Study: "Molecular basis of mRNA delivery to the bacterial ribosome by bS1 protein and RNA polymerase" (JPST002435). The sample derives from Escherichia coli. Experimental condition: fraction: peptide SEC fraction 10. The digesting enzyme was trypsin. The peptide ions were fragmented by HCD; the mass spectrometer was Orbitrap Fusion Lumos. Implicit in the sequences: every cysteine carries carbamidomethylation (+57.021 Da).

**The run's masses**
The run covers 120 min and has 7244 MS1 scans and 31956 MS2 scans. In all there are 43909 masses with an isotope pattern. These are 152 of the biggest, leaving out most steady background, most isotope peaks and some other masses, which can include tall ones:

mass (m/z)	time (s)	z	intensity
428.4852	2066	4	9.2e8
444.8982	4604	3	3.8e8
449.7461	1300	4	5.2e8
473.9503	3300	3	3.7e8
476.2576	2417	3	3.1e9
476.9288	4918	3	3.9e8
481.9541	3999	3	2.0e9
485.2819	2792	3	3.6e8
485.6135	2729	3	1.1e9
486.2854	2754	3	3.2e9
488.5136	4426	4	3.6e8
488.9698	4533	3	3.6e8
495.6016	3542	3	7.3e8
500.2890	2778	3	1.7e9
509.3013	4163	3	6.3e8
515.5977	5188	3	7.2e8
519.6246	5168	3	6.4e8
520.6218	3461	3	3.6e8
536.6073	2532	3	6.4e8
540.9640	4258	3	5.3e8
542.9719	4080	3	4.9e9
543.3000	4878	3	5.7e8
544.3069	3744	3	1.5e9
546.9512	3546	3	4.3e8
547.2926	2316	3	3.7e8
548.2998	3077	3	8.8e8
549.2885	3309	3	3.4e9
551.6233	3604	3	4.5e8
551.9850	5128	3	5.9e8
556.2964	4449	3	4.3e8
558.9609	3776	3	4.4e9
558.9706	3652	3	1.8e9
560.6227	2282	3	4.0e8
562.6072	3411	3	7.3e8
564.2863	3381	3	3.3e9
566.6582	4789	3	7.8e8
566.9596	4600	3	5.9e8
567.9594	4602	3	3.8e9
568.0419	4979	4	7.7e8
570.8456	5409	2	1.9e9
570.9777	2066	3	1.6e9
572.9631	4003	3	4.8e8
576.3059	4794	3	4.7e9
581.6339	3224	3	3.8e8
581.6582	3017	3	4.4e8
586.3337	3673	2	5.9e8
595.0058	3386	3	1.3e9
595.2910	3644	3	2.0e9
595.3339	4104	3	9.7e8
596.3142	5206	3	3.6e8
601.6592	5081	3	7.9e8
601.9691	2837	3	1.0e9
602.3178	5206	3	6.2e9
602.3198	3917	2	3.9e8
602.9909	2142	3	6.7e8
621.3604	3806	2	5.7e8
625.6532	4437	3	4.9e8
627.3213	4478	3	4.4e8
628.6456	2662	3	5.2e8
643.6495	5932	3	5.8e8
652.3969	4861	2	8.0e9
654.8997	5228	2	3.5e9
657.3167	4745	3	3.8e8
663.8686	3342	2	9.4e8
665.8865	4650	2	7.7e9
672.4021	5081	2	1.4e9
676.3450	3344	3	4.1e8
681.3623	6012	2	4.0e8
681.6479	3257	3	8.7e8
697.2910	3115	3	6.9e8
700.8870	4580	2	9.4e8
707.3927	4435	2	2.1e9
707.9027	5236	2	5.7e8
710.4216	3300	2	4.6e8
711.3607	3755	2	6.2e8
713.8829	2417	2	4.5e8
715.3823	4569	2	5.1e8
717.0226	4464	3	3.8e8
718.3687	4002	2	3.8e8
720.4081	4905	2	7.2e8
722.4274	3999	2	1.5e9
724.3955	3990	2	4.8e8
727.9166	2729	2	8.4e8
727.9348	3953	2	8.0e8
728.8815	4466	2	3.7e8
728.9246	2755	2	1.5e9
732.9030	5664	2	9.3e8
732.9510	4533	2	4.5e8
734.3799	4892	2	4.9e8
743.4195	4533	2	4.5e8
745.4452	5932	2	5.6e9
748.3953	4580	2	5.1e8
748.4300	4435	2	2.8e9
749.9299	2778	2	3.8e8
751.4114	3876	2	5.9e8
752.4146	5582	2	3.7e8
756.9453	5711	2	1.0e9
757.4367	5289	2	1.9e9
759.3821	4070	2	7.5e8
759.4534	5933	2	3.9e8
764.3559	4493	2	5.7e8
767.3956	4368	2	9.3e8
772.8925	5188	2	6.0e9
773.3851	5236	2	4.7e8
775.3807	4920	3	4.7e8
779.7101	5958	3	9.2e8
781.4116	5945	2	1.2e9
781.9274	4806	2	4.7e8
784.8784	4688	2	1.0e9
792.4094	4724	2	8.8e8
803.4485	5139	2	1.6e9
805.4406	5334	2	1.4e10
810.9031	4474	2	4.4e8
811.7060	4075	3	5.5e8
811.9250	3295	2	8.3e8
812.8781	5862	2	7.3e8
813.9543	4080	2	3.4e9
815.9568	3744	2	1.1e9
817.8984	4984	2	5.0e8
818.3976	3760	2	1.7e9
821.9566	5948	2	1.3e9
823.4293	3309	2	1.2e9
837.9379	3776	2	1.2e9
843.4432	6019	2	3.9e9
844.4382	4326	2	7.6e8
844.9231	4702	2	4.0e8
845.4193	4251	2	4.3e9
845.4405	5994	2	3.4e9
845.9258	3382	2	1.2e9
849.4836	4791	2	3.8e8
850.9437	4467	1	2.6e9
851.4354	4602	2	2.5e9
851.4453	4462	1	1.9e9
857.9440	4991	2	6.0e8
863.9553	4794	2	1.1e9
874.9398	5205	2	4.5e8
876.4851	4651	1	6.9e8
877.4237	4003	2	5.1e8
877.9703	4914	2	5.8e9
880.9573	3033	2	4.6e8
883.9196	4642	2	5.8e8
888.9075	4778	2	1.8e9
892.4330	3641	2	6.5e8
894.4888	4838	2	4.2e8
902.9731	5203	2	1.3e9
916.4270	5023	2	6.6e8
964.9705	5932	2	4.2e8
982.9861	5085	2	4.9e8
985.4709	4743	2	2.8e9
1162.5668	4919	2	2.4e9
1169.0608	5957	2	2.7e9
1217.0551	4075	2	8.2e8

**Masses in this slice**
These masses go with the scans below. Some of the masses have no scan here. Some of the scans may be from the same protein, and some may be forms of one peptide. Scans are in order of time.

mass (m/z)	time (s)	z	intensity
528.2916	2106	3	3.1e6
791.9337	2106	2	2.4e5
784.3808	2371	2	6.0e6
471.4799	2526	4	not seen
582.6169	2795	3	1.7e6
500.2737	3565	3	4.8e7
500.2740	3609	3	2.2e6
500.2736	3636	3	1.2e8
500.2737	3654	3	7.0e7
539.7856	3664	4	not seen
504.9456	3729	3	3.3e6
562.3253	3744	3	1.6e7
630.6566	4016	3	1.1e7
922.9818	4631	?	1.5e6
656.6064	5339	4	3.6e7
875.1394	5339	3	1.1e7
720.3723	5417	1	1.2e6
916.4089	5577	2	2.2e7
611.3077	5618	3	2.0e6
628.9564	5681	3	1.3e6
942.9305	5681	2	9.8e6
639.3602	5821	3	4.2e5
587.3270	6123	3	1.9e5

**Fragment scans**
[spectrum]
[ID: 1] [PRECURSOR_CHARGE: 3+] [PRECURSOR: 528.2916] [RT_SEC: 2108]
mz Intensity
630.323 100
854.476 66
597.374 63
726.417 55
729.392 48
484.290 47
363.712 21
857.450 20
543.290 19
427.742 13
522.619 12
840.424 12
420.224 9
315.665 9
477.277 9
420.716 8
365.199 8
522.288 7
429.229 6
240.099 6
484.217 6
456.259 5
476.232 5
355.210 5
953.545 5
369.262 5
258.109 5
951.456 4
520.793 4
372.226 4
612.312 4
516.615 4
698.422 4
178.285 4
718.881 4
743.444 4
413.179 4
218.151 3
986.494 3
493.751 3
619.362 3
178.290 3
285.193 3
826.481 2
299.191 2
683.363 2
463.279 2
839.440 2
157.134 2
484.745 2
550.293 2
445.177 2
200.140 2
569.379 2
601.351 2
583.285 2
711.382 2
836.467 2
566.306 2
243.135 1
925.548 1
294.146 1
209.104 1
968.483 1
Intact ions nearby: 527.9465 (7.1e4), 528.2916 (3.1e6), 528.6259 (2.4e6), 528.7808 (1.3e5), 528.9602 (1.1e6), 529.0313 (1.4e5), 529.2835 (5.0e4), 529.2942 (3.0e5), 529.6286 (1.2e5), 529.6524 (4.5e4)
Potential peptides: {"RLVDIEQVSSTHAK": 0.99}
From: DNA-directed RNA polymerase subunit alpha (rpoA, P0A7Z6)
Identified fragments: {"218.151": "y2", "355.210": "y3", "456.259": "y4", "543.290": "y5", "630.323": "y6", "315.665": "y6 2+", "729.392": "y7", "365.199": "y7 2+", "857.450": "y8", "429.229": "y8 2+", "986.494": "y9", "493.751": "y9 2+", "550.293": "y10 2+", "369.262": "b3", "484.290": "b4", "597.374": "b5", "299.191": "b5 2+", "726.417": "b6", "363.712": "b6 2+", "854.476": "b7", "427.742": "b7 2+", "953.545": "b8", "477.277": "b8 2+", "520.793": "b9 2+", "683.363": "b12 2+", "718.881": "b13 2+", "200.140": "y2-H2O", "612.312": "y6-H2O", "711.382": "y7-H2O", "839.440": "y8-H2O", "840.424": "y8-NH3", "420.224": "y8-H2O 2+", "420.716": "y8-NH3 2+", "968.483": "y9-H2O", "484.745": "y9-H2O 2+", "836.467": "b7-H2O", "569.379": "a5", "698.422": "a6", "826.481": "a7", "925.548": "a8", "522.288": "parent-H2O 3+", "522.619": "parent-NH3 3+", "209.104": "internal-HA", "240.099": "internal-EQ-H2O", "243.135": "internal-IE", "258.109": "internal-EQ", "413.179": "internal-SSTH"}

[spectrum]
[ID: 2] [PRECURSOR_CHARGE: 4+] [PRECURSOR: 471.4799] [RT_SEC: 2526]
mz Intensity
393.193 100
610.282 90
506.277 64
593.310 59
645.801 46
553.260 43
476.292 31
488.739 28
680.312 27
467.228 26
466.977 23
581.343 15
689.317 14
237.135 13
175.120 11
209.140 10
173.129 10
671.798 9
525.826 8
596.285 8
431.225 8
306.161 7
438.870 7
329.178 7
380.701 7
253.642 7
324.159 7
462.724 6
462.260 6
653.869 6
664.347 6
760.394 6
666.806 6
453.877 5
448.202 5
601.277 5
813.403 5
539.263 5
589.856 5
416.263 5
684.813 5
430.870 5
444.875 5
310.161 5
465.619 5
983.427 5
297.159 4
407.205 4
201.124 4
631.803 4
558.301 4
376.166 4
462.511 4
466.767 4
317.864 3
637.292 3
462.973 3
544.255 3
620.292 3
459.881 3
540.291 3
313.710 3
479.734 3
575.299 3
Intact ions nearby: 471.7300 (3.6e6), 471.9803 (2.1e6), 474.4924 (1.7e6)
Potential peptides: {"HVICHLTDENASISMR": 0.99}
From: DNA-directed RNA polymerase subunit alpha (rpoA, P0A7Z6)
Identified fragments: {"175.120": "y1", "306.161": "y2", "393.193": "y3", "506.277": "y4", "253.642": "y4 2+", "593.310": "y5", "297.159": "y5 2+", "664.347": "y6", "237.135": "b2", "324.159": "b5 2+", "760.394": "b6", "380.701": "b6 2+", "431.225": "b7 2+", "488.739": "b8 2+", "553.260": "b9 2+", "610.282": "b10 2+", "645.801": "b11 2+", "430.870": "b11 3+", "689.317": "b12 2+", "459.881": "b12 3+", "376.166": "y3-NH3", "575.299": "y5-H2O", "479.734": "b8-H2O 2+", "544.255": "b9-H2O 2+", "601.277": "b10-H2O 2+", "637.292": "b11-NH3 2+", "680.312": "b12-H2O 2+", "209.140": "a2", "466.977": "parent-H2O 4+", "467.228": "parent-NH3 4+", "173.129": "internal-SI-CO", "201.124": "internal-SI"}

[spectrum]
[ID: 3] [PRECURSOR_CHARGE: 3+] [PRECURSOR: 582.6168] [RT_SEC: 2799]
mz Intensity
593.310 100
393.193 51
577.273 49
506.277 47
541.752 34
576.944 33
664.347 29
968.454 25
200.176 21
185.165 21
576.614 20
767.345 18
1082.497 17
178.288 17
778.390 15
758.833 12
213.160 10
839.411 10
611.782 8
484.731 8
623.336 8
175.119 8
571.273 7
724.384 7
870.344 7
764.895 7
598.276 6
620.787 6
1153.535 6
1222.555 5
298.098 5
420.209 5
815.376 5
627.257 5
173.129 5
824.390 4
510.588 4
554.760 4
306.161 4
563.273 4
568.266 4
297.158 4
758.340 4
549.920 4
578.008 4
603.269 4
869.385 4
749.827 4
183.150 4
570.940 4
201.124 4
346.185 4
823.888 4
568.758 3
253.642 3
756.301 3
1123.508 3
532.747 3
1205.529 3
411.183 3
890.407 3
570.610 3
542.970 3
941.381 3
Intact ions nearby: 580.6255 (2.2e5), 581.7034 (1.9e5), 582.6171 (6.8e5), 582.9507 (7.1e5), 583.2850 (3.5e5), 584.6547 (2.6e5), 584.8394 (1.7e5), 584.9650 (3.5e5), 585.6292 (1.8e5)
Relative to scan 2, the neutral mass is about 137.06 Da lighter. The peaks in common include scan 2's y1, y2, y3, y4, y4 2+, y5, y5 2+ and y6. Moved by the same mass, divided by the ion's charge: scan 2's b6 to 623.336 (b5 here), b8 2+ to 420.209 (b7 2+ here), b9 2+ to 484.731 (b8 2+ here), b10 2+ to 541.752 (b9 2+ here), b11 2+ to 577.273 (b10 2+ here).
Potential peptides: {"VICHLTDENASISMR": 0.99}
From: DNA-directed RNA polymerase subunit alpha (rpoA, P0A7Z6)
Identified fragments: {"175.119": "y1", "306.161": "y2", "393.193": "y3", "506.277": "y4", "253.642": "y4 2+", "593.310": "y5", "297.158": "y5 2+", "664.347": "y6", "778.390": "y7", "1123.508": "y10", "767.345": "y13 2+", "823.888": "y14 2+", "213.160": "b2", "623.336": "b5", "724.384": "b6", "839.411": "b7", "420.209": "b7 2+", "968.454": "b8", "484.731": "b8 2+", "1082.497": "b9", "541.752": "b9 2+", "1153.535": "b10", "577.273": "b10 2+", "620.787": "b11 2+", "890.407": "y8-NH3", "758.340": "y13-H2O 2+", "758.833": "y13-NH3 2+", "815.376": "y14-NH3 2+", "532.747": "b9-H2O 2+", "568.266": "b10-H2O 2+", "568.758": "b10-NH3 2+", "1222.555": "b11-H2O", "611.782": "b11-H2O 2+", "185.165": "a2", "576.614": "parent-H2O 3+", "576.944": "parent-NH3 3+", "173.129": "internal-SI-CO", "201.124": "internal-SI", "298.098": "internal-CH", "411.183": "internal-ICH", "824.390": "y14 2+ iso1"}

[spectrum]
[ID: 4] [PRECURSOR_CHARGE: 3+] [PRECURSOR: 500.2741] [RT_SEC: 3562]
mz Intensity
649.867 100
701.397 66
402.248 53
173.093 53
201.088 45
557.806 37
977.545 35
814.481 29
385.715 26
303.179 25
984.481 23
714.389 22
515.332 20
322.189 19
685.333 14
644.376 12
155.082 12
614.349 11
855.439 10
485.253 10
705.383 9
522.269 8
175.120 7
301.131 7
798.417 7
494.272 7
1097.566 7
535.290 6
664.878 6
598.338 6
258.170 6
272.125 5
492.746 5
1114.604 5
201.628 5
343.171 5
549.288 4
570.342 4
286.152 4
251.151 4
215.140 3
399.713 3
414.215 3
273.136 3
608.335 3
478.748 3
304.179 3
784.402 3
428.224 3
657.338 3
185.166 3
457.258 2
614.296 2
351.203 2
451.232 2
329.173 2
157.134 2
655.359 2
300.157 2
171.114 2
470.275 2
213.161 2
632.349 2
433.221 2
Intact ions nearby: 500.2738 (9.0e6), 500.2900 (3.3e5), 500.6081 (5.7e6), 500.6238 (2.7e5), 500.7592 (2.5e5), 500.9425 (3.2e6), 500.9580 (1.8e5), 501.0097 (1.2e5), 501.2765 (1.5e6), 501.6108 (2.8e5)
Potential peptides: unassigned

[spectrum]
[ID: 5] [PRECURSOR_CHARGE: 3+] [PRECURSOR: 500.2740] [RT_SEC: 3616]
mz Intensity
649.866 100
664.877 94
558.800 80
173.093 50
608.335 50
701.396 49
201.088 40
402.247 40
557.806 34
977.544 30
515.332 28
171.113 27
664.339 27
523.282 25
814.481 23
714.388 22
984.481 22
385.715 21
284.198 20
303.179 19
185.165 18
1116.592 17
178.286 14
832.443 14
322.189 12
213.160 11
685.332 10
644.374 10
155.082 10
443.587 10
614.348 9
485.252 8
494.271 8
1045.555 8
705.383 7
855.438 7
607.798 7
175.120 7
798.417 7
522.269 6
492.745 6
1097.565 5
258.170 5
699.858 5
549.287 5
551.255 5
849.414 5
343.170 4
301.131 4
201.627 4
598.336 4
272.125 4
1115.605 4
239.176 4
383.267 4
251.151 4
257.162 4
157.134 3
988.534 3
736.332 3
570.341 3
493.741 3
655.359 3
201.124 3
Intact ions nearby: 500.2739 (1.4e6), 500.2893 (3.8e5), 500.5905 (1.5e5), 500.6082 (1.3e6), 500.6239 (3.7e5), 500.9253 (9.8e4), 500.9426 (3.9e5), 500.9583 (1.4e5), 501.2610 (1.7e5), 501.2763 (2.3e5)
Potential peptides: unassigned

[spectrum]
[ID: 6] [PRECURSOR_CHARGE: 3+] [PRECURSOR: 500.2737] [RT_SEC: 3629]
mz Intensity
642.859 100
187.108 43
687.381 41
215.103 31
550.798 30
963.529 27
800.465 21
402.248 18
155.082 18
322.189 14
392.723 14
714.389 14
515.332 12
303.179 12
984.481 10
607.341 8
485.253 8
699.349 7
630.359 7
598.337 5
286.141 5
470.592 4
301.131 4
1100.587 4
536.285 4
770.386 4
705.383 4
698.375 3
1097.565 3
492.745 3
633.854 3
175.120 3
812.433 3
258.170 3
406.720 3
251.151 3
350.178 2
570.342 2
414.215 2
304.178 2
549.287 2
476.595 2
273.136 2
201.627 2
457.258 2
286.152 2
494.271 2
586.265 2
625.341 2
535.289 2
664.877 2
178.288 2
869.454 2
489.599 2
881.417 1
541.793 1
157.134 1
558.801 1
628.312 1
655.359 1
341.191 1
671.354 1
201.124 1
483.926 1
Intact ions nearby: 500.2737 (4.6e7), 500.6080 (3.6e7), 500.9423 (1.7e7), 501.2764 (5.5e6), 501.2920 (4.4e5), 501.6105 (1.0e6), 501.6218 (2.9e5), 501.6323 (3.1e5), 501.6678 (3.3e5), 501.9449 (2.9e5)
Potential peptides: {"AE(+14.02)AIHYIGDLVQR": 0.90}
From: DNA-directed RNA polymerase subunit alpha (rpoA, P0A7Z6)
Identified fragments: {"175.120": "y1", "303.179": "y2", "402.248": "y3", "201.627": "y3 2+", "515.332": "y4", "258.170": "y4 2+", "630.359": "y5", "687.381": "y6", "800.465": "y7", "963.529": "y8", "1100.587": "y9", "550.798": "y9 2+", "607.341": "y10 2+", "642.859": "y11 2+", "714.389": "y12 2+", "476.595": "y12 3+", "215.103": "b2", "286.141": "b3", "536.285": "b5", "699.349": "b6", "350.178": "b6 2+", "812.433": "b7", "406.720": "b7 2+", "869.454": "b8", "984.481": "b9", "492.745": "b9 2+", "1097.565": "b10", "549.287": "b10 2+", "286.152": "y2-NH3", "541.793": "y9-H2O 2+", "598.337": "y10-H2O 2+", "633.854": "y11-H2O 2+", "705.383": "y12-H2O 2+", "187.108": "a2", "671.354": "a6", "494.271": "parent-H2O 3+", "251.151": "internal-IH", "273.136": "internal-HY-CO", "301.131": "internal-HY", "322.189": "internal-AIH", "414.215": "internal-IHY", "485.253": "internal-AIHY"}

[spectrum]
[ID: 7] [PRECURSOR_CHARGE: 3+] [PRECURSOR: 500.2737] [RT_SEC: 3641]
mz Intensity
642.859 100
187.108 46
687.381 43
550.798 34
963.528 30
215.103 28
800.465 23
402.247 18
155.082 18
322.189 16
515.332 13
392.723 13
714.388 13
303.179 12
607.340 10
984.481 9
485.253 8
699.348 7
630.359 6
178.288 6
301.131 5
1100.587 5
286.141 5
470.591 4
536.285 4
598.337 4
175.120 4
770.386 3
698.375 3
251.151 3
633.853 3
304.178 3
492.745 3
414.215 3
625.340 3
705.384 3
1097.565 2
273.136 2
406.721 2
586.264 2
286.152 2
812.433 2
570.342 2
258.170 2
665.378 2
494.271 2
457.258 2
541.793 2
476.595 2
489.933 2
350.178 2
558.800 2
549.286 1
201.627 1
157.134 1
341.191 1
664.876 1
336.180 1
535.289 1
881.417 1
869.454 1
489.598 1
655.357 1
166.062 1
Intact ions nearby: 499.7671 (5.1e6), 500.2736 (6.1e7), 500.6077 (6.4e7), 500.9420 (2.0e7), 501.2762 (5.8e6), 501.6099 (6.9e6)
The same precursor as scan 6 and at about the same time. The peaks in common include that scan's y7, y8, y9, y9 2+, y10 2+, y11 2+, y12 2+ and y12 3+.
Potential peptides: {"AE(+14.02)AIHYIGDLVQR": 0.90}
From: DNA-directed RNA polymerase subunit alpha (rpoA, P0A7Z6)
Identified fragments: {"175.120": "y1", "303.179": "y2", "402.247": "y3", "201.627": "y3 2+", "515.332": "y4", "258.170": "y4 2+", "630.359": "y5", "687.381": "y6", "800.465": "y7", "963.528": "y8", "1100.587": "y9", "550.798": "y9 2+", "607.340": "y10 2+", "642.859": "y11 2+", "714.388": "y12 2+", "476.595": "y12 3+", "215.103": "b2", "286.141": "b3", "536.285": "b5", "699.348": "b6", "350.178": "b6 2+", "812.433": "b7", "406.721": "b7 2+", "869.454": "b8", "984.481": "b9", "492.745": "b9 2+", "1097.565": "b10", "549.286": "b10 2+", "286.152": "y2-NH3", "541.793": "y9-H2O 2+", "598.337": "y10-H2O 2+", "633.853": "y11-H2O 2+", "705.384": "y12-H2O 2+", "187.108": "a2", "494.271": "parent-H2O 3+", "251.151": "internal-IH", "273.136": "internal-HY-CO", "301.131": "internal-HY", "322.189": "internal-AIH", "414.215": "internal-IHY", "485.253": "internal-AIHY"}

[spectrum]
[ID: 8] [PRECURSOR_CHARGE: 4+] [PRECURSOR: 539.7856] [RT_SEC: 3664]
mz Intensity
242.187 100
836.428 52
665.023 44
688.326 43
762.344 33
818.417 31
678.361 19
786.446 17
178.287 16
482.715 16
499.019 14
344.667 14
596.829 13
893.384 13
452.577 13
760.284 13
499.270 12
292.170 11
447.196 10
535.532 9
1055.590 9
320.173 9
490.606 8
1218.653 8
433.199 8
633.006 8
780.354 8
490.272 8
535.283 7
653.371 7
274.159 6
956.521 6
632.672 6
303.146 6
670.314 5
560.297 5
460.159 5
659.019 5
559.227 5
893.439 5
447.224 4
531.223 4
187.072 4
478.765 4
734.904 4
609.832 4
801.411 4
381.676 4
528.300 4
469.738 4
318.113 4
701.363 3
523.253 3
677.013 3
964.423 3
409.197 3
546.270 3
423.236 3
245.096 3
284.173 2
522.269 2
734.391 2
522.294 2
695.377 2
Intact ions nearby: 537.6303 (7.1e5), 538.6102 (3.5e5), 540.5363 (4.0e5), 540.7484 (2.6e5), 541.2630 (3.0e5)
Potential peptides: {"YPERPLSLYVHIPFCHK": 0.99}
From: Oxygen-independent coproporphyrinogen III oxidase (hemN, P32131)
Identified fragments: {"284.173": "y2", "688.326": "y5", "344.667": "y5 2+", "801.411": "y6", "469.738": "y7 2+", "632.672": "y15 3+", "665.023": "y16 3+", "499.019": "y16 4+", "546.270": "b4", "956.521": "b8", "478.765": "b8 2+", "560.297": "b9 2+", "1218.653": "b10", "609.832": "b10 2+", "678.361": "b11 2+", "452.577": "b11 3+", "734.904": "b12 2+", "490.272": "b12 3+", "535.283": "parent-H2O 4+", "535.532": "parent-NH3 4+", "490.606": "b12 3+ iso1", "499.270": "y16 4+ iso1", "633.006": "y15 3+ iso1"}

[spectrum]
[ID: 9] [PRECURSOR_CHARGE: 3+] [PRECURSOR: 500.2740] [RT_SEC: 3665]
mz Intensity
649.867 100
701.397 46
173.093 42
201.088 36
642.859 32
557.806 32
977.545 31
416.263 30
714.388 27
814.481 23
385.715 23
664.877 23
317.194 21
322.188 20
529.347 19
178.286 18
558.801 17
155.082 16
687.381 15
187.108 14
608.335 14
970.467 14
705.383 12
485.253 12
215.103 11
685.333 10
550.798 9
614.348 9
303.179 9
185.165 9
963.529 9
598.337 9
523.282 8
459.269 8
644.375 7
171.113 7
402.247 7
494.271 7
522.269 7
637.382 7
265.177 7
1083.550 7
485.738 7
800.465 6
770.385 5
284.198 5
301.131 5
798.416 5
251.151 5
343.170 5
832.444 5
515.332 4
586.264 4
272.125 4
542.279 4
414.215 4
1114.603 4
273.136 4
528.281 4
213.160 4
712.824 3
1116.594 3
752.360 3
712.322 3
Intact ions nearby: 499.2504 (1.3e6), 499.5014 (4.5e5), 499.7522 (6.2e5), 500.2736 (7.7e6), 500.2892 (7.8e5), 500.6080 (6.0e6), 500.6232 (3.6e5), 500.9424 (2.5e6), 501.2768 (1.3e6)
Potential peptides: {"AEAIHYIGDLVQR(+14.02)": 0.85}
From: DNA-directed RNA polymerase subunit alpha (rpoA, P0A7Z6)
Identified fragments: {"317.194": "y2", "416.263": "y3", "529.347": "y4", "265.177": "y4 2+", "644.375": "y5", "701.397": "y6", "814.481": "y7", "977.545": "y8", "1114.603": "y9", "557.806": "y9 2+", "614.348": "y10 2+", "649.867": "y11 2+", "714.388": "y12 2+", "201.088": "b2", "272.125": "b3", "522.269": "b5", "685.333": "b6", "343.170": "b6 2+", "798.416": "b7", "970.467": "b9", "485.738": "b9 2+", "1083.550": "b10", "542.279": "b10 2+", "705.383": "y12-H2O 2+", "173.093": "a2", "494.271": "parent-H2O 3+", "171.113": "internal-IG", "185.165": "internal-LV-CO", "213.160": "internal-LV", "251.151": "internal-IH", "273.136": "internal-HY-CO", "301.131": "internal-HY", "322.188": "internal-AIH", "414.215": "internal-IHY", "485.253": "internal-AIHY"}

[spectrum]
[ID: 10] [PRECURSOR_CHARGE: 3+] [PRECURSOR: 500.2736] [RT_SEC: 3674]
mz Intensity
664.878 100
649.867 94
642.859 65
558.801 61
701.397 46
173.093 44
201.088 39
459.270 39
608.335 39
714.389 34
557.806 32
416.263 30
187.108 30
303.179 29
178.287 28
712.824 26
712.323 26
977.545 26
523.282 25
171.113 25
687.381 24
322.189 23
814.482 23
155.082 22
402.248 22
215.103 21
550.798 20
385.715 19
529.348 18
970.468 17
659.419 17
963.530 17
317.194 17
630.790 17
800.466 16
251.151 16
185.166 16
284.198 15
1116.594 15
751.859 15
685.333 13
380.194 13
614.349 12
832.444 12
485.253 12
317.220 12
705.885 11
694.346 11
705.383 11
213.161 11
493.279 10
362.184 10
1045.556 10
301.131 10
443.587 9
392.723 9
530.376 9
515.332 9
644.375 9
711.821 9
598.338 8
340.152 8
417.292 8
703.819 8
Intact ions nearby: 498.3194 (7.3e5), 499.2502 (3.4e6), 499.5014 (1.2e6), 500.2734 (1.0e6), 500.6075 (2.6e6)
The same precursor as scan 9 and at about the same time. Recurring here: scan 9's y5, y6, y7, y8, y9 2+, y10 2+, y11 2+ and y12 2+.
Potential peptides: {"AEAIHYIGDLVQR(+14.02)": 0.65, "AEAIHYIGD(+14.02)LVQR": 0.20}
From: DNA-directed RNA polymerase subunit alpha (rpoA, P0A7Z6)
Identified fragments, taking the likeliest candidate: {"317.194": "y2", "416.263": "y3", "529.348": "y4", "644.375": "y5", "701.397": "y6", "814.482": "y7", "977.545": "y8", "557.806": "y9 2+", "614.349": "y10 2+", "649.867": "y11 2+", "714.389": "y12 2+", "201.088": "b2", "685.333": "b6", "970.468": "b9", "705.383": "y12-H2O 2+", "173.093": "a2", "322.189": "internal-AIH", "485.253": "internal-AIHY", "705.885": "y12-H2O 2+ iso1"}

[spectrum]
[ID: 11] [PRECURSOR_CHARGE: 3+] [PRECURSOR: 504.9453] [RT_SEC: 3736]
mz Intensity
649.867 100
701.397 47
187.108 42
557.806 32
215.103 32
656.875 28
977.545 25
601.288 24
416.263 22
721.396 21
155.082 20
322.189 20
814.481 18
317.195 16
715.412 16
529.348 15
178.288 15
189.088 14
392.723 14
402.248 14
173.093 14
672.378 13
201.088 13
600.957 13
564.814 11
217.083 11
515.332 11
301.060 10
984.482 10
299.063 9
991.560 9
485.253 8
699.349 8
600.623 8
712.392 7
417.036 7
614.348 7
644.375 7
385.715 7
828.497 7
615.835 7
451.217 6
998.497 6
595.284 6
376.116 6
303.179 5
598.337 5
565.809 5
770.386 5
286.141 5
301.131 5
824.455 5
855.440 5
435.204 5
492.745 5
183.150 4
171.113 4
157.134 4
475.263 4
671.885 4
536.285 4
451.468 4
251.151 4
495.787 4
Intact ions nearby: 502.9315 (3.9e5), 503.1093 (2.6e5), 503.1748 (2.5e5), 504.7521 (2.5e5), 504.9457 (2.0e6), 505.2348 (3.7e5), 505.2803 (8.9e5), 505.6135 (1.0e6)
Relative to scan 9, the neutral mass is about 14.01 Da heavier. The peaks in common include that scan's y4, y5, y6, y7, y8, y9 2+, y10 2+ and y11 2+. Shifted by that mass: that scan's b2 to 215.103, b3 to 286.141, b5 to 536.285, b6 to 699.349, b9 to 984.482.
Potential peptides: {"AE(+14.02)AIHYIGDLVQR(+14.02)": 0.65, "AE(+14.02)AIHYIGD(+14.02)LVQR": 0.25}
From: DNA-directed RNA polymerase subunit alpha (rpoA, P0A7Z6)
Identified fragments, taking the likeliest candidate: {"317.195": "y2", "416.263": "y3", "529.348": "y4", "644.375": "y5", "701.397": "y6", "814.481": "y7", "977.545": "y8", "557.806": "y9 2+", "614.348": "y10 2+", "649.867": "y11 2+", "721.396": "y12 2+", "215.103": "b2", "286.141": "b3", "536.285": "b5", "699.349": "b6", "984.482": "b9", "492.745": "b9 2+", "712.392": "y12-H2O 2+", "187.108": "a2", "171.113": "internal-IG", "251.151": "internal-IH", "301.131": "internal-HY", "322.189": "internal-AIH", "485.253": "internal-AIHY"}

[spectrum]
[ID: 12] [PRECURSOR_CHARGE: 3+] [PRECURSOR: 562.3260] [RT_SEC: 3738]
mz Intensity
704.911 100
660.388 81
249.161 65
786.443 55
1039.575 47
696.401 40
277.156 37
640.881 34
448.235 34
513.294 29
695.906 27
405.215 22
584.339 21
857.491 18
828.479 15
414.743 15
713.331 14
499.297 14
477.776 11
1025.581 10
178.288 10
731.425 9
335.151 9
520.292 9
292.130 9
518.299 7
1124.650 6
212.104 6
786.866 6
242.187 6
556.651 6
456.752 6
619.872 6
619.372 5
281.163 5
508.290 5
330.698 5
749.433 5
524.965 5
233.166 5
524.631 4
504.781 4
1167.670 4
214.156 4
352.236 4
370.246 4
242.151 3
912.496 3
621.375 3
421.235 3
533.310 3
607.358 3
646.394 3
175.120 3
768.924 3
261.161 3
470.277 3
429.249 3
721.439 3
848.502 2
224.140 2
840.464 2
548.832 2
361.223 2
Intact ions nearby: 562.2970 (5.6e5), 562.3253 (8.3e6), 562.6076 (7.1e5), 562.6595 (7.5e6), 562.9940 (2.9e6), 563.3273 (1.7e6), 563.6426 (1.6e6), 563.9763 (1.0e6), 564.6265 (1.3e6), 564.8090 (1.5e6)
Potential peptides: {"IYQLKPNPAVLICR": 0.99}
From: Malate synthase A (aceB, P08997)
Identified fragments: {"175.120": "y1", "335.151": "y2", "448.235": "y3", "281.163": "y4 2+", "660.388": "y5", "330.698": "y5 2+", "731.425": "y6", "828.479": "y7", "414.743": "y7 2+", "1039.575": "y9", "520.292": "y9 2+", "1167.670": "y10", "584.339": "y10 2+", "640.881": "y11 2+", "704.911": "y12 2+", "470.277": "y12 3+", "786.443": "y13 2+", "524.631": "y13 3+", "277.156": "b2", "405.215": "b3", "518.299": "b4", "646.394": "b5", "857.491": "b7", "429.249": "b7 2+", "477.776": "b8 2+", "1025.581": "b9", "513.294": "b9 2+", "1124.650": "b10", "619.372": "b11 2+", "696.401": "y12-NH3 2+", "840.464": "b7-NH3", "504.781": "b9-NH3 2+", "249.161": "a2", "556.651": "parent-NH3 3+", "212.104": "internal-PN", "214.156": "internal-QL-CO", "242.151": "internal-QL", "242.187": "internal-LK", "292.130": "internal-YQ", "370.246": "internal-QLK", "533.310": "internal-YQLK", "524.965": "y13 3+ iso1", "619.872": "b11 2+ iso1"}

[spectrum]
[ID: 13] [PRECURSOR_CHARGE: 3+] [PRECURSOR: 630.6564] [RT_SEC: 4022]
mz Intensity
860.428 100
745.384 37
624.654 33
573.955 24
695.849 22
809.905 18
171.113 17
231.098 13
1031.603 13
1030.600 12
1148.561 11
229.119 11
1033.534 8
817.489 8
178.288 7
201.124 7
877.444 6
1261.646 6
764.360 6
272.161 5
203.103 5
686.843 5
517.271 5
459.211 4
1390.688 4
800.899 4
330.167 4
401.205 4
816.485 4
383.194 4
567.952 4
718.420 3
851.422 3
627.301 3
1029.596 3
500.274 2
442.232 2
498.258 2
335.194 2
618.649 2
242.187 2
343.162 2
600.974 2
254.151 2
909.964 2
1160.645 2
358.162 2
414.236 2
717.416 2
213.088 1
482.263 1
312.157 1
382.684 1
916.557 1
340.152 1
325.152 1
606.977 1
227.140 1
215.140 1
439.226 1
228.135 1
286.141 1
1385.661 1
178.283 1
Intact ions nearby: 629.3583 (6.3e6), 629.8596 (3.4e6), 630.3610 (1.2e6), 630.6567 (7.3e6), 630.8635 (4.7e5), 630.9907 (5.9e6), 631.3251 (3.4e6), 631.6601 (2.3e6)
Potential peptides: {"AVTEVEIDGVLHEYSTK": 0.99}
From: DNA-directed RNA polymerase subunit alpha (rpoA, P0A7Z6)
Identified fragments: {"335.194": "y3", "498.258": "y4", "627.301": "y5", "764.360": "y6", "382.684": "y6 2+", "877.444": "y7", "439.226": "y7 2+", "1033.534": "y9", "517.271": "y9 2+", "1148.561": "y10", "1261.646": "y11", "1390.688": "y12", "695.849": "y12 2+", "745.384": "y13 2+", "809.905": "y14 2+", "860.428": "y15 2+", "573.955": "y15 3+", "909.964": "y16 2+", "606.977": "y16 3+", "171.113": "b2", "272.161": "b3", "401.205": "b4", "500.274": "b5", "686.843": "y12-H2O 2+", "800.899": "y14-H2O 2+", "851.422": "y15-H2O 2+", "254.151": "b3-H2O", "383.194": "b4-H2O", "482.263": "b5-H2O", "624.654": "parent-H2O 3+", "201.124": "internal-VT", "203.103": "internal-TE-CO", "213.088": "internal-TE-H2O", "229.119": "internal-EV", "231.098": "internal-TE", "286.141": "internal-IDG", "312.157": "internal-VTE-H2O", "330.167": "internal-VTE", "340.152": "internal-EVE-H2O", "358.162": "internal-EVE", "459.211": "internal-TEVE"}

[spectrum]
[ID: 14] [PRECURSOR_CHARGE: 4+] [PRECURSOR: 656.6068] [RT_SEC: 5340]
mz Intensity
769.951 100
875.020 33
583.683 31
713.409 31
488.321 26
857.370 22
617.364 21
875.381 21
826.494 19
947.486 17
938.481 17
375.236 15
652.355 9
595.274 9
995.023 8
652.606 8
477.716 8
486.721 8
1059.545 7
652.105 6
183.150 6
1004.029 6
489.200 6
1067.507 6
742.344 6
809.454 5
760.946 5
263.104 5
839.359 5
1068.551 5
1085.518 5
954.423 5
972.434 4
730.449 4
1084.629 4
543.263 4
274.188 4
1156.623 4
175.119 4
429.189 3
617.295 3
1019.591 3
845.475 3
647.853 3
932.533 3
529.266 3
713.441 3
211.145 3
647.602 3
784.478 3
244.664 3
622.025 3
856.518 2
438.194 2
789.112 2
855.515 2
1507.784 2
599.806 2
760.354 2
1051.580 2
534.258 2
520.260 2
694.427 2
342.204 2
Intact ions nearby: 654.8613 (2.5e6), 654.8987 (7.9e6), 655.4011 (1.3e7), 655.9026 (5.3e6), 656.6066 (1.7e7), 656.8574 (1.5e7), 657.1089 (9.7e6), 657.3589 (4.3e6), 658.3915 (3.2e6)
Potential peptides: {"EEKPEFDPILLRPVDDLELTVR": 0.99}
From: DNA-directed RNA polymerase subunit alpha (rpoA, P0A7Z6)
Identified fragments: {"175.119": "y1", "274.188": "y2", "375.236": "y3", "488.321": "y4", "244.664": "y4 2+", "617.364": "y5", "730.449": "y6", "845.475": "y7", "1156.623": "y10", "713.409": "y12 2+", "769.951": "y13 2+", "826.494": "y14 2+", "875.020": "y15 2+", "583.683": "y15 3+", "932.533": "y16 2+", "622.025": "y16 3+", "789.112": "y20 3+", "760.354": "b6", "875.381": "b7", "438.194": "b7 2+", "972.434": "b8", "486.721": "b8 2+", "1085.518": "b9", "543.263": "b9 2+", "599.806": "b10 2+", "947.486": "b16 2+", "1004.029": "b17 2+", "1068.551": "b18 2+", "760.946": "y13-H2O 2+", "595.274": "b5-H2O", "742.344": "b6-H2O", "857.370": "b7-H2O", "429.189": "b7-H2O 2+", "954.423": "b8-H2O", "477.716": "b8-H2O 2+", "1067.507": "b9-H2O", "534.258": "b9-H2O 2+", "938.481": "b16-H2O 2+", "995.023": "b17-H2O 2+", "1059.545": "b18-H2O 2+", "652.105": "parent-H2O 4+", "652.355": "parent-NH3 4+", "183.150": "internal-PI-CO", "211.145": "internal-PI", "263.104": "internal-FD", "489.200": "internal-PEFD", "652.606": "parent-NH3 4+ iso1"}

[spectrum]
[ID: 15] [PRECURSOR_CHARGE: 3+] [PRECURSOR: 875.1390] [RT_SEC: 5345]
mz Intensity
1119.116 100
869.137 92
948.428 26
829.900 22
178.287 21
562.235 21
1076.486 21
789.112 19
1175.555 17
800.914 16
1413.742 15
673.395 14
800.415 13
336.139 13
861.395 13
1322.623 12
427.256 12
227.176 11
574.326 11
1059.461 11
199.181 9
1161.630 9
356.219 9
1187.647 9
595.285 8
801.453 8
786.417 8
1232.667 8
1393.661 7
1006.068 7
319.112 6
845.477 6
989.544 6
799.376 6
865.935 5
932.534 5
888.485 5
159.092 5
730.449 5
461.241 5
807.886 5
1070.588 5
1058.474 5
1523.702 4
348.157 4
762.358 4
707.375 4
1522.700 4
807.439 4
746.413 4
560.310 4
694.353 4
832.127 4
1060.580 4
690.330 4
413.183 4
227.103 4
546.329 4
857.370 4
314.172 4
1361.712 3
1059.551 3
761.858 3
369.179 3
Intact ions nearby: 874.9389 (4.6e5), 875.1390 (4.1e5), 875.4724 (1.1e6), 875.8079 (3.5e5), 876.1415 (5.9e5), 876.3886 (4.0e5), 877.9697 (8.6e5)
Same neutral mass as scan 14, at another charge and at about the same time. The peaks in common include that scan's y6, y7, y16 2+ and y20 3+.
Potential peptides: {"EEKPEFDPILLRPVDDLELTVR": 0.90}
From: DNA-directed RNA polymerase subunit alpha (rpoA, P0A7Z6)
Identified fragments: {"730.449": "y6", "845.477": "y7", "932.534": "y16 2+", "1006.068": "y17 2+", "1070.588": "y18 2+", "1119.116": "y19 2+", "746.413": "y19 3+", "789.112": "y20 3+", "832.127": "y21 3+", "369.179": "b3-H2O", "857.370": "b7-H2O", "869.137": "parent-H2O 3+", "356.219": "internal-LEL"}

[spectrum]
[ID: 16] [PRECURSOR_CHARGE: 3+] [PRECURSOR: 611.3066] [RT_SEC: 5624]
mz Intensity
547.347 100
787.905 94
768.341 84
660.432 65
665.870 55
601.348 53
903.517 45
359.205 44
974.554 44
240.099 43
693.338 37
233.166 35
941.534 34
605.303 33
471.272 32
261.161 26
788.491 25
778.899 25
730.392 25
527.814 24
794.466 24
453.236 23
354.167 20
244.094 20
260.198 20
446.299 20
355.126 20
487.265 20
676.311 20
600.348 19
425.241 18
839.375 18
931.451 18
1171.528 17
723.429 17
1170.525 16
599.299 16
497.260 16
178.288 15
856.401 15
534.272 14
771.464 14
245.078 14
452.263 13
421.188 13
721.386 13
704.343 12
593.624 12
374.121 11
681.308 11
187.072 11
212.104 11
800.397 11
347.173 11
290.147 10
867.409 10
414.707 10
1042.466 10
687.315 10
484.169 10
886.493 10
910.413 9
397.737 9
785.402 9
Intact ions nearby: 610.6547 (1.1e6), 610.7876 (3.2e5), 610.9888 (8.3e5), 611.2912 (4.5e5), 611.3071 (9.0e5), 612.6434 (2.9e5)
Potential peptides: {"EQDEEFIFALLNHAR": 0.99}
From: Oxygen-independent coproporphyrinogen III oxidase (hemN, P32131)
Identified fragments: {"497.260": "y4", "723.429": "y6", "794.466": "y7", "397.737": "y7 2+", "941.534": "y8", "471.272": "y8 2+", "527.814": "y9 2+", "601.348": "y10 2+", "665.870": "y11 2+", "730.392": "y12 2+", "487.265": "y12 3+", "787.905": "y13 2+", "721.386": "y12-H2O 2+", "778.899": "y13-H2O 2+", "240.099": "b2-H2O", "355.126": "b3-H2O", "484.169": "b4-H2O", "605.303": "parent-H2O 3+", "374.121": "internal-DEE"}
Probably mixed in: FLFNNGYADQITSVLK (3+), giving y2 260.198, b2 261.161, y4 446.299, y5 547.347, y6 660.432, b6 693.338, y7 788.491, b7 856.401, y8 903.517, y9 974.554, b9 1042.466, b10 1170.525

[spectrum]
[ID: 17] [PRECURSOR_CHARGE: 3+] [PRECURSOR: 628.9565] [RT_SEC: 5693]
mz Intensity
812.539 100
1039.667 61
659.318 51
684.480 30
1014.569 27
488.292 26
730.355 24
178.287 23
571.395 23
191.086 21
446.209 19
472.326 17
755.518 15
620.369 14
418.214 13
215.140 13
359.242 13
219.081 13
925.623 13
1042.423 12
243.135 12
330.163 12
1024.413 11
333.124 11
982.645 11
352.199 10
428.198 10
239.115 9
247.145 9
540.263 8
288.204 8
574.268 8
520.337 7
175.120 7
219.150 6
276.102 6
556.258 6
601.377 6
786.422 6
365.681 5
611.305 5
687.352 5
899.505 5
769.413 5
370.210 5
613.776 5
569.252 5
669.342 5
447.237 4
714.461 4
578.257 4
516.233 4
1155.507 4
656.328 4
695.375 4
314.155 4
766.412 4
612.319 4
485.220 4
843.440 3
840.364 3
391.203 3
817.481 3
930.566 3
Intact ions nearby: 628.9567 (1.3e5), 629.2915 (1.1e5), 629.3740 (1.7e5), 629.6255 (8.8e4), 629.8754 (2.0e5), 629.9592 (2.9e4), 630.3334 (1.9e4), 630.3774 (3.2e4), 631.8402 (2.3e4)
Potential peptides: {"VFMADFEDSLAPDWNK": 0.90}
From: Malate synthase A (aceB, P08997)
Identified fragments: {"447.237": "y3", "659.318": "y5", "330.163": "y5 2+", "730.355": "y6", "365.681": "y6 2+", "843.440": "y7", "247.145": "b2", "840.364": "b7", "1042.423": "b9", "1155.507": "b10", "1024.413": "b9-H2O", "219.150": "a2"}

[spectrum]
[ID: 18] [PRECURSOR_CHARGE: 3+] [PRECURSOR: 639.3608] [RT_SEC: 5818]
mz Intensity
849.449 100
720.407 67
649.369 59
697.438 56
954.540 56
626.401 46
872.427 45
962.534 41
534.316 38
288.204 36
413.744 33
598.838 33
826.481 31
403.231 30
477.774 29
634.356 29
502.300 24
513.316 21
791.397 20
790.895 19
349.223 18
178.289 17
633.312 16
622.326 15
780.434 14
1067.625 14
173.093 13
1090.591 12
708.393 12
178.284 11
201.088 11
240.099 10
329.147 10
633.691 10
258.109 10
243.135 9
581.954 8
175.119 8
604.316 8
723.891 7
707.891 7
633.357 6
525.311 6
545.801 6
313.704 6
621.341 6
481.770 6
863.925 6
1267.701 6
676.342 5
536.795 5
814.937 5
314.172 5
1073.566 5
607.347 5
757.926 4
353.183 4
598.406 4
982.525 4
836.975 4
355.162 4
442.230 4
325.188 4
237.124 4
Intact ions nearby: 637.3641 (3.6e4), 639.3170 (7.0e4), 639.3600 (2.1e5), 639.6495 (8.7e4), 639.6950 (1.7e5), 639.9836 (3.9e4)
Potential peptides: {"RAATILAEQLEAFVDLR": 0.99}
From: DNA-directed RNA polymerase subunit alpha (rpoA, P0A7Z6)
Identified fragments: {"175.119": "y1", "288.204": "y2", "403.231": "y3", "502.300": "y4", "649.369": "y5", "325.188": "y5 2+", "720.407": "y6", "849.449": "y7", "962.534": "y8", "481.770": "y8 2+", "1090.591": "y9", "545.801": "y9 2+", "513.316": "b5", "626.401": "b6", "313.704": "b6 2+", "697.438": "b7", "349.223": "b7 2+", "826.481": "b8", "413.744": "b8 2+", "954.540": "b9", "477.774": "b9 2+", "1067.625": "b10", "534.316": "b10 2+", "598.838": "b11 2+", "1267.701": "b12", "634.356": "b12 2+", "707.891": "b13 2+", "814.937": "b15 2+", "1073.566": "y9-NH3", "536.795": "y9-H2O 2+", "525.311": "b10-H2O 2+", "598.406": "a6", "633.357": "parent-H2O 3+", "633.691": "parent-NH3 3+", "173.093": "internal-AT", "201.088": "internal-AE", "240.099": "internal-EQ-H2O", "243.135": "internal-LE", "258.109": "internal-EQ", "314.172": "internal-LAE", "329.147": "internal-AEQ", "442.230": "internal-LAEQ"}

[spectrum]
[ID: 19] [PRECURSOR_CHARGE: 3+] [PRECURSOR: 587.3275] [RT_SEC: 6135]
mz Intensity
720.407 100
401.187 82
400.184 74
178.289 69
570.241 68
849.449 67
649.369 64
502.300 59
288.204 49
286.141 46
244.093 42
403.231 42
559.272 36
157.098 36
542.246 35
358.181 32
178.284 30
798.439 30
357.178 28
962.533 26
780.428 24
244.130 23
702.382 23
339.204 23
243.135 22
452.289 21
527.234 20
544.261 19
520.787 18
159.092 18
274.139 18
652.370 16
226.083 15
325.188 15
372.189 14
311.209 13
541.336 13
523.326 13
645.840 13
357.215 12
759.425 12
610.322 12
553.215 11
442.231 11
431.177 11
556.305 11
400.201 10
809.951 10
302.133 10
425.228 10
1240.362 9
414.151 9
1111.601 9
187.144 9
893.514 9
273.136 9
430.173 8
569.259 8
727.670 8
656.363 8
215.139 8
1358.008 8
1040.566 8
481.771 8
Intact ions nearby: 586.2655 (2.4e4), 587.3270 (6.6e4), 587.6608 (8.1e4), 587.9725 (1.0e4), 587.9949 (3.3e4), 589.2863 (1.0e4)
Compared with scan 18, the neutral mass is about 156.10 Da lighter. Recurring here: that scan's y3, y4, y5, y5 2+, y6, y7, y8 and y8 2+. Shifted by that mass: that scan's b5 to 357.215 (b4 here), b7 to 541.336 (b6 here), b9 to 798.439 (b8 here), b12 to 1111.601 (b11 here).
Potential peptides: {"AATILAEQLEAFVDLR": 0.99}
From: DNA-directed RNA polymerase subunit alpha (rpoA, P0A7Z6)
Identified fragments: {"288.204": "y2", "403.231": "y3", "502.300": "y4", "649.369": "y5", "325.188": "y5 2+", "720.407": "y6", "849.449": "y7", "425.228": "y7 2+", "962.533": "y8", "481.771": "y8 2+", "610.322": "y10 2+", "645.840": "y11 2+", "702.382": "y12 2+", "244.130": "b3", "357.215": "b4", "541.336": "b6", "798.439": "b8", "1040.566": "b10", "1111.601": "b11", "339.204": "b4-H2O", "452.289": "b5-H2O", "523.326": "b6-H2O", "652.370": "b7-H2O", "780.428": "b8-H2O", "893.514": "b9-H2O", "187.144": "internal-TI-CO", "215.139": "internal-TI", "243.135": "internal-LE", "442.231": "internal-LAEQ"}

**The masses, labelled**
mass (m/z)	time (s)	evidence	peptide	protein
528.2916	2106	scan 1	RLVDIEQVSSTHAK	rpoA
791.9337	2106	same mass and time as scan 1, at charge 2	RLVDIEQVSSTHAK	rpoA
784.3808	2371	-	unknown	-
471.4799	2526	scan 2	HVICHLTDENASISMR	rpoA
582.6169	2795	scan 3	VICHLTDENASISMR	rpoA
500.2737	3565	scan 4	unknown	-
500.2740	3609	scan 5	unknown	-
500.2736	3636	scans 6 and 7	AE(+14.02)AIHYIGDLVQR	rpoA
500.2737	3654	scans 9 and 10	AEAIHYIGDLVQR(+14.02)	rpoA
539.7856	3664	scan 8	YPERPLSLYVHIPFCHK	hemN
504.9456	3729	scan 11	AE(+14.02)AIHYIGDLVQR(+14.02) (site uncertain)	rpoA
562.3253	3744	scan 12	IYQLKPNPAVLICR	aceB
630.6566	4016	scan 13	AVTEVEIDGVLHEYSTK	rpoA
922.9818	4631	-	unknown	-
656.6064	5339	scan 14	EEKPEFDPILLRPVDDLELTVR	rpoA
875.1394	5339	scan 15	EEKPEFDPILLRPVDDLELTVR	rpoA
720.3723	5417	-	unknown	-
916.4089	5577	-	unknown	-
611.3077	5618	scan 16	EQDEEFIFALLNHAR	hemN
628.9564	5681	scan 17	VFMADFEDSLAPDWNK	aceB
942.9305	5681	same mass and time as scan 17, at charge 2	VFMADFEDSLAPDWNK	aceB
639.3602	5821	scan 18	RAATILAEQLEAFVDLR	rpoA
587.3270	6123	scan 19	AATILAEQLEAFVDLR	rpoA

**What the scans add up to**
- Scans 1, 2, 3, 6, 7, 9, 10, 11, 13, 14, 15, 18 and 19: 8 peptides of DNA-directed RNA polymerase subunit alpha (rpoA, P0A7Z6). These scans cover residues 12-25, 55-71, 128-143, 219-235, 244-265 and 272-284 of its 329 residues.
- Scans 8 and 16: 2 peptides of Oxygen-independent coproporphyrinogen III oxidase (hemN, P32131). These scans cover residues 48-64 and 185-199 of its 457 residues.
- Scans 12 and 17: 2 peptides of Malate synthase A (aceB, P08997). These scans cover residues 113-128 and 153-166 of its 533 residues.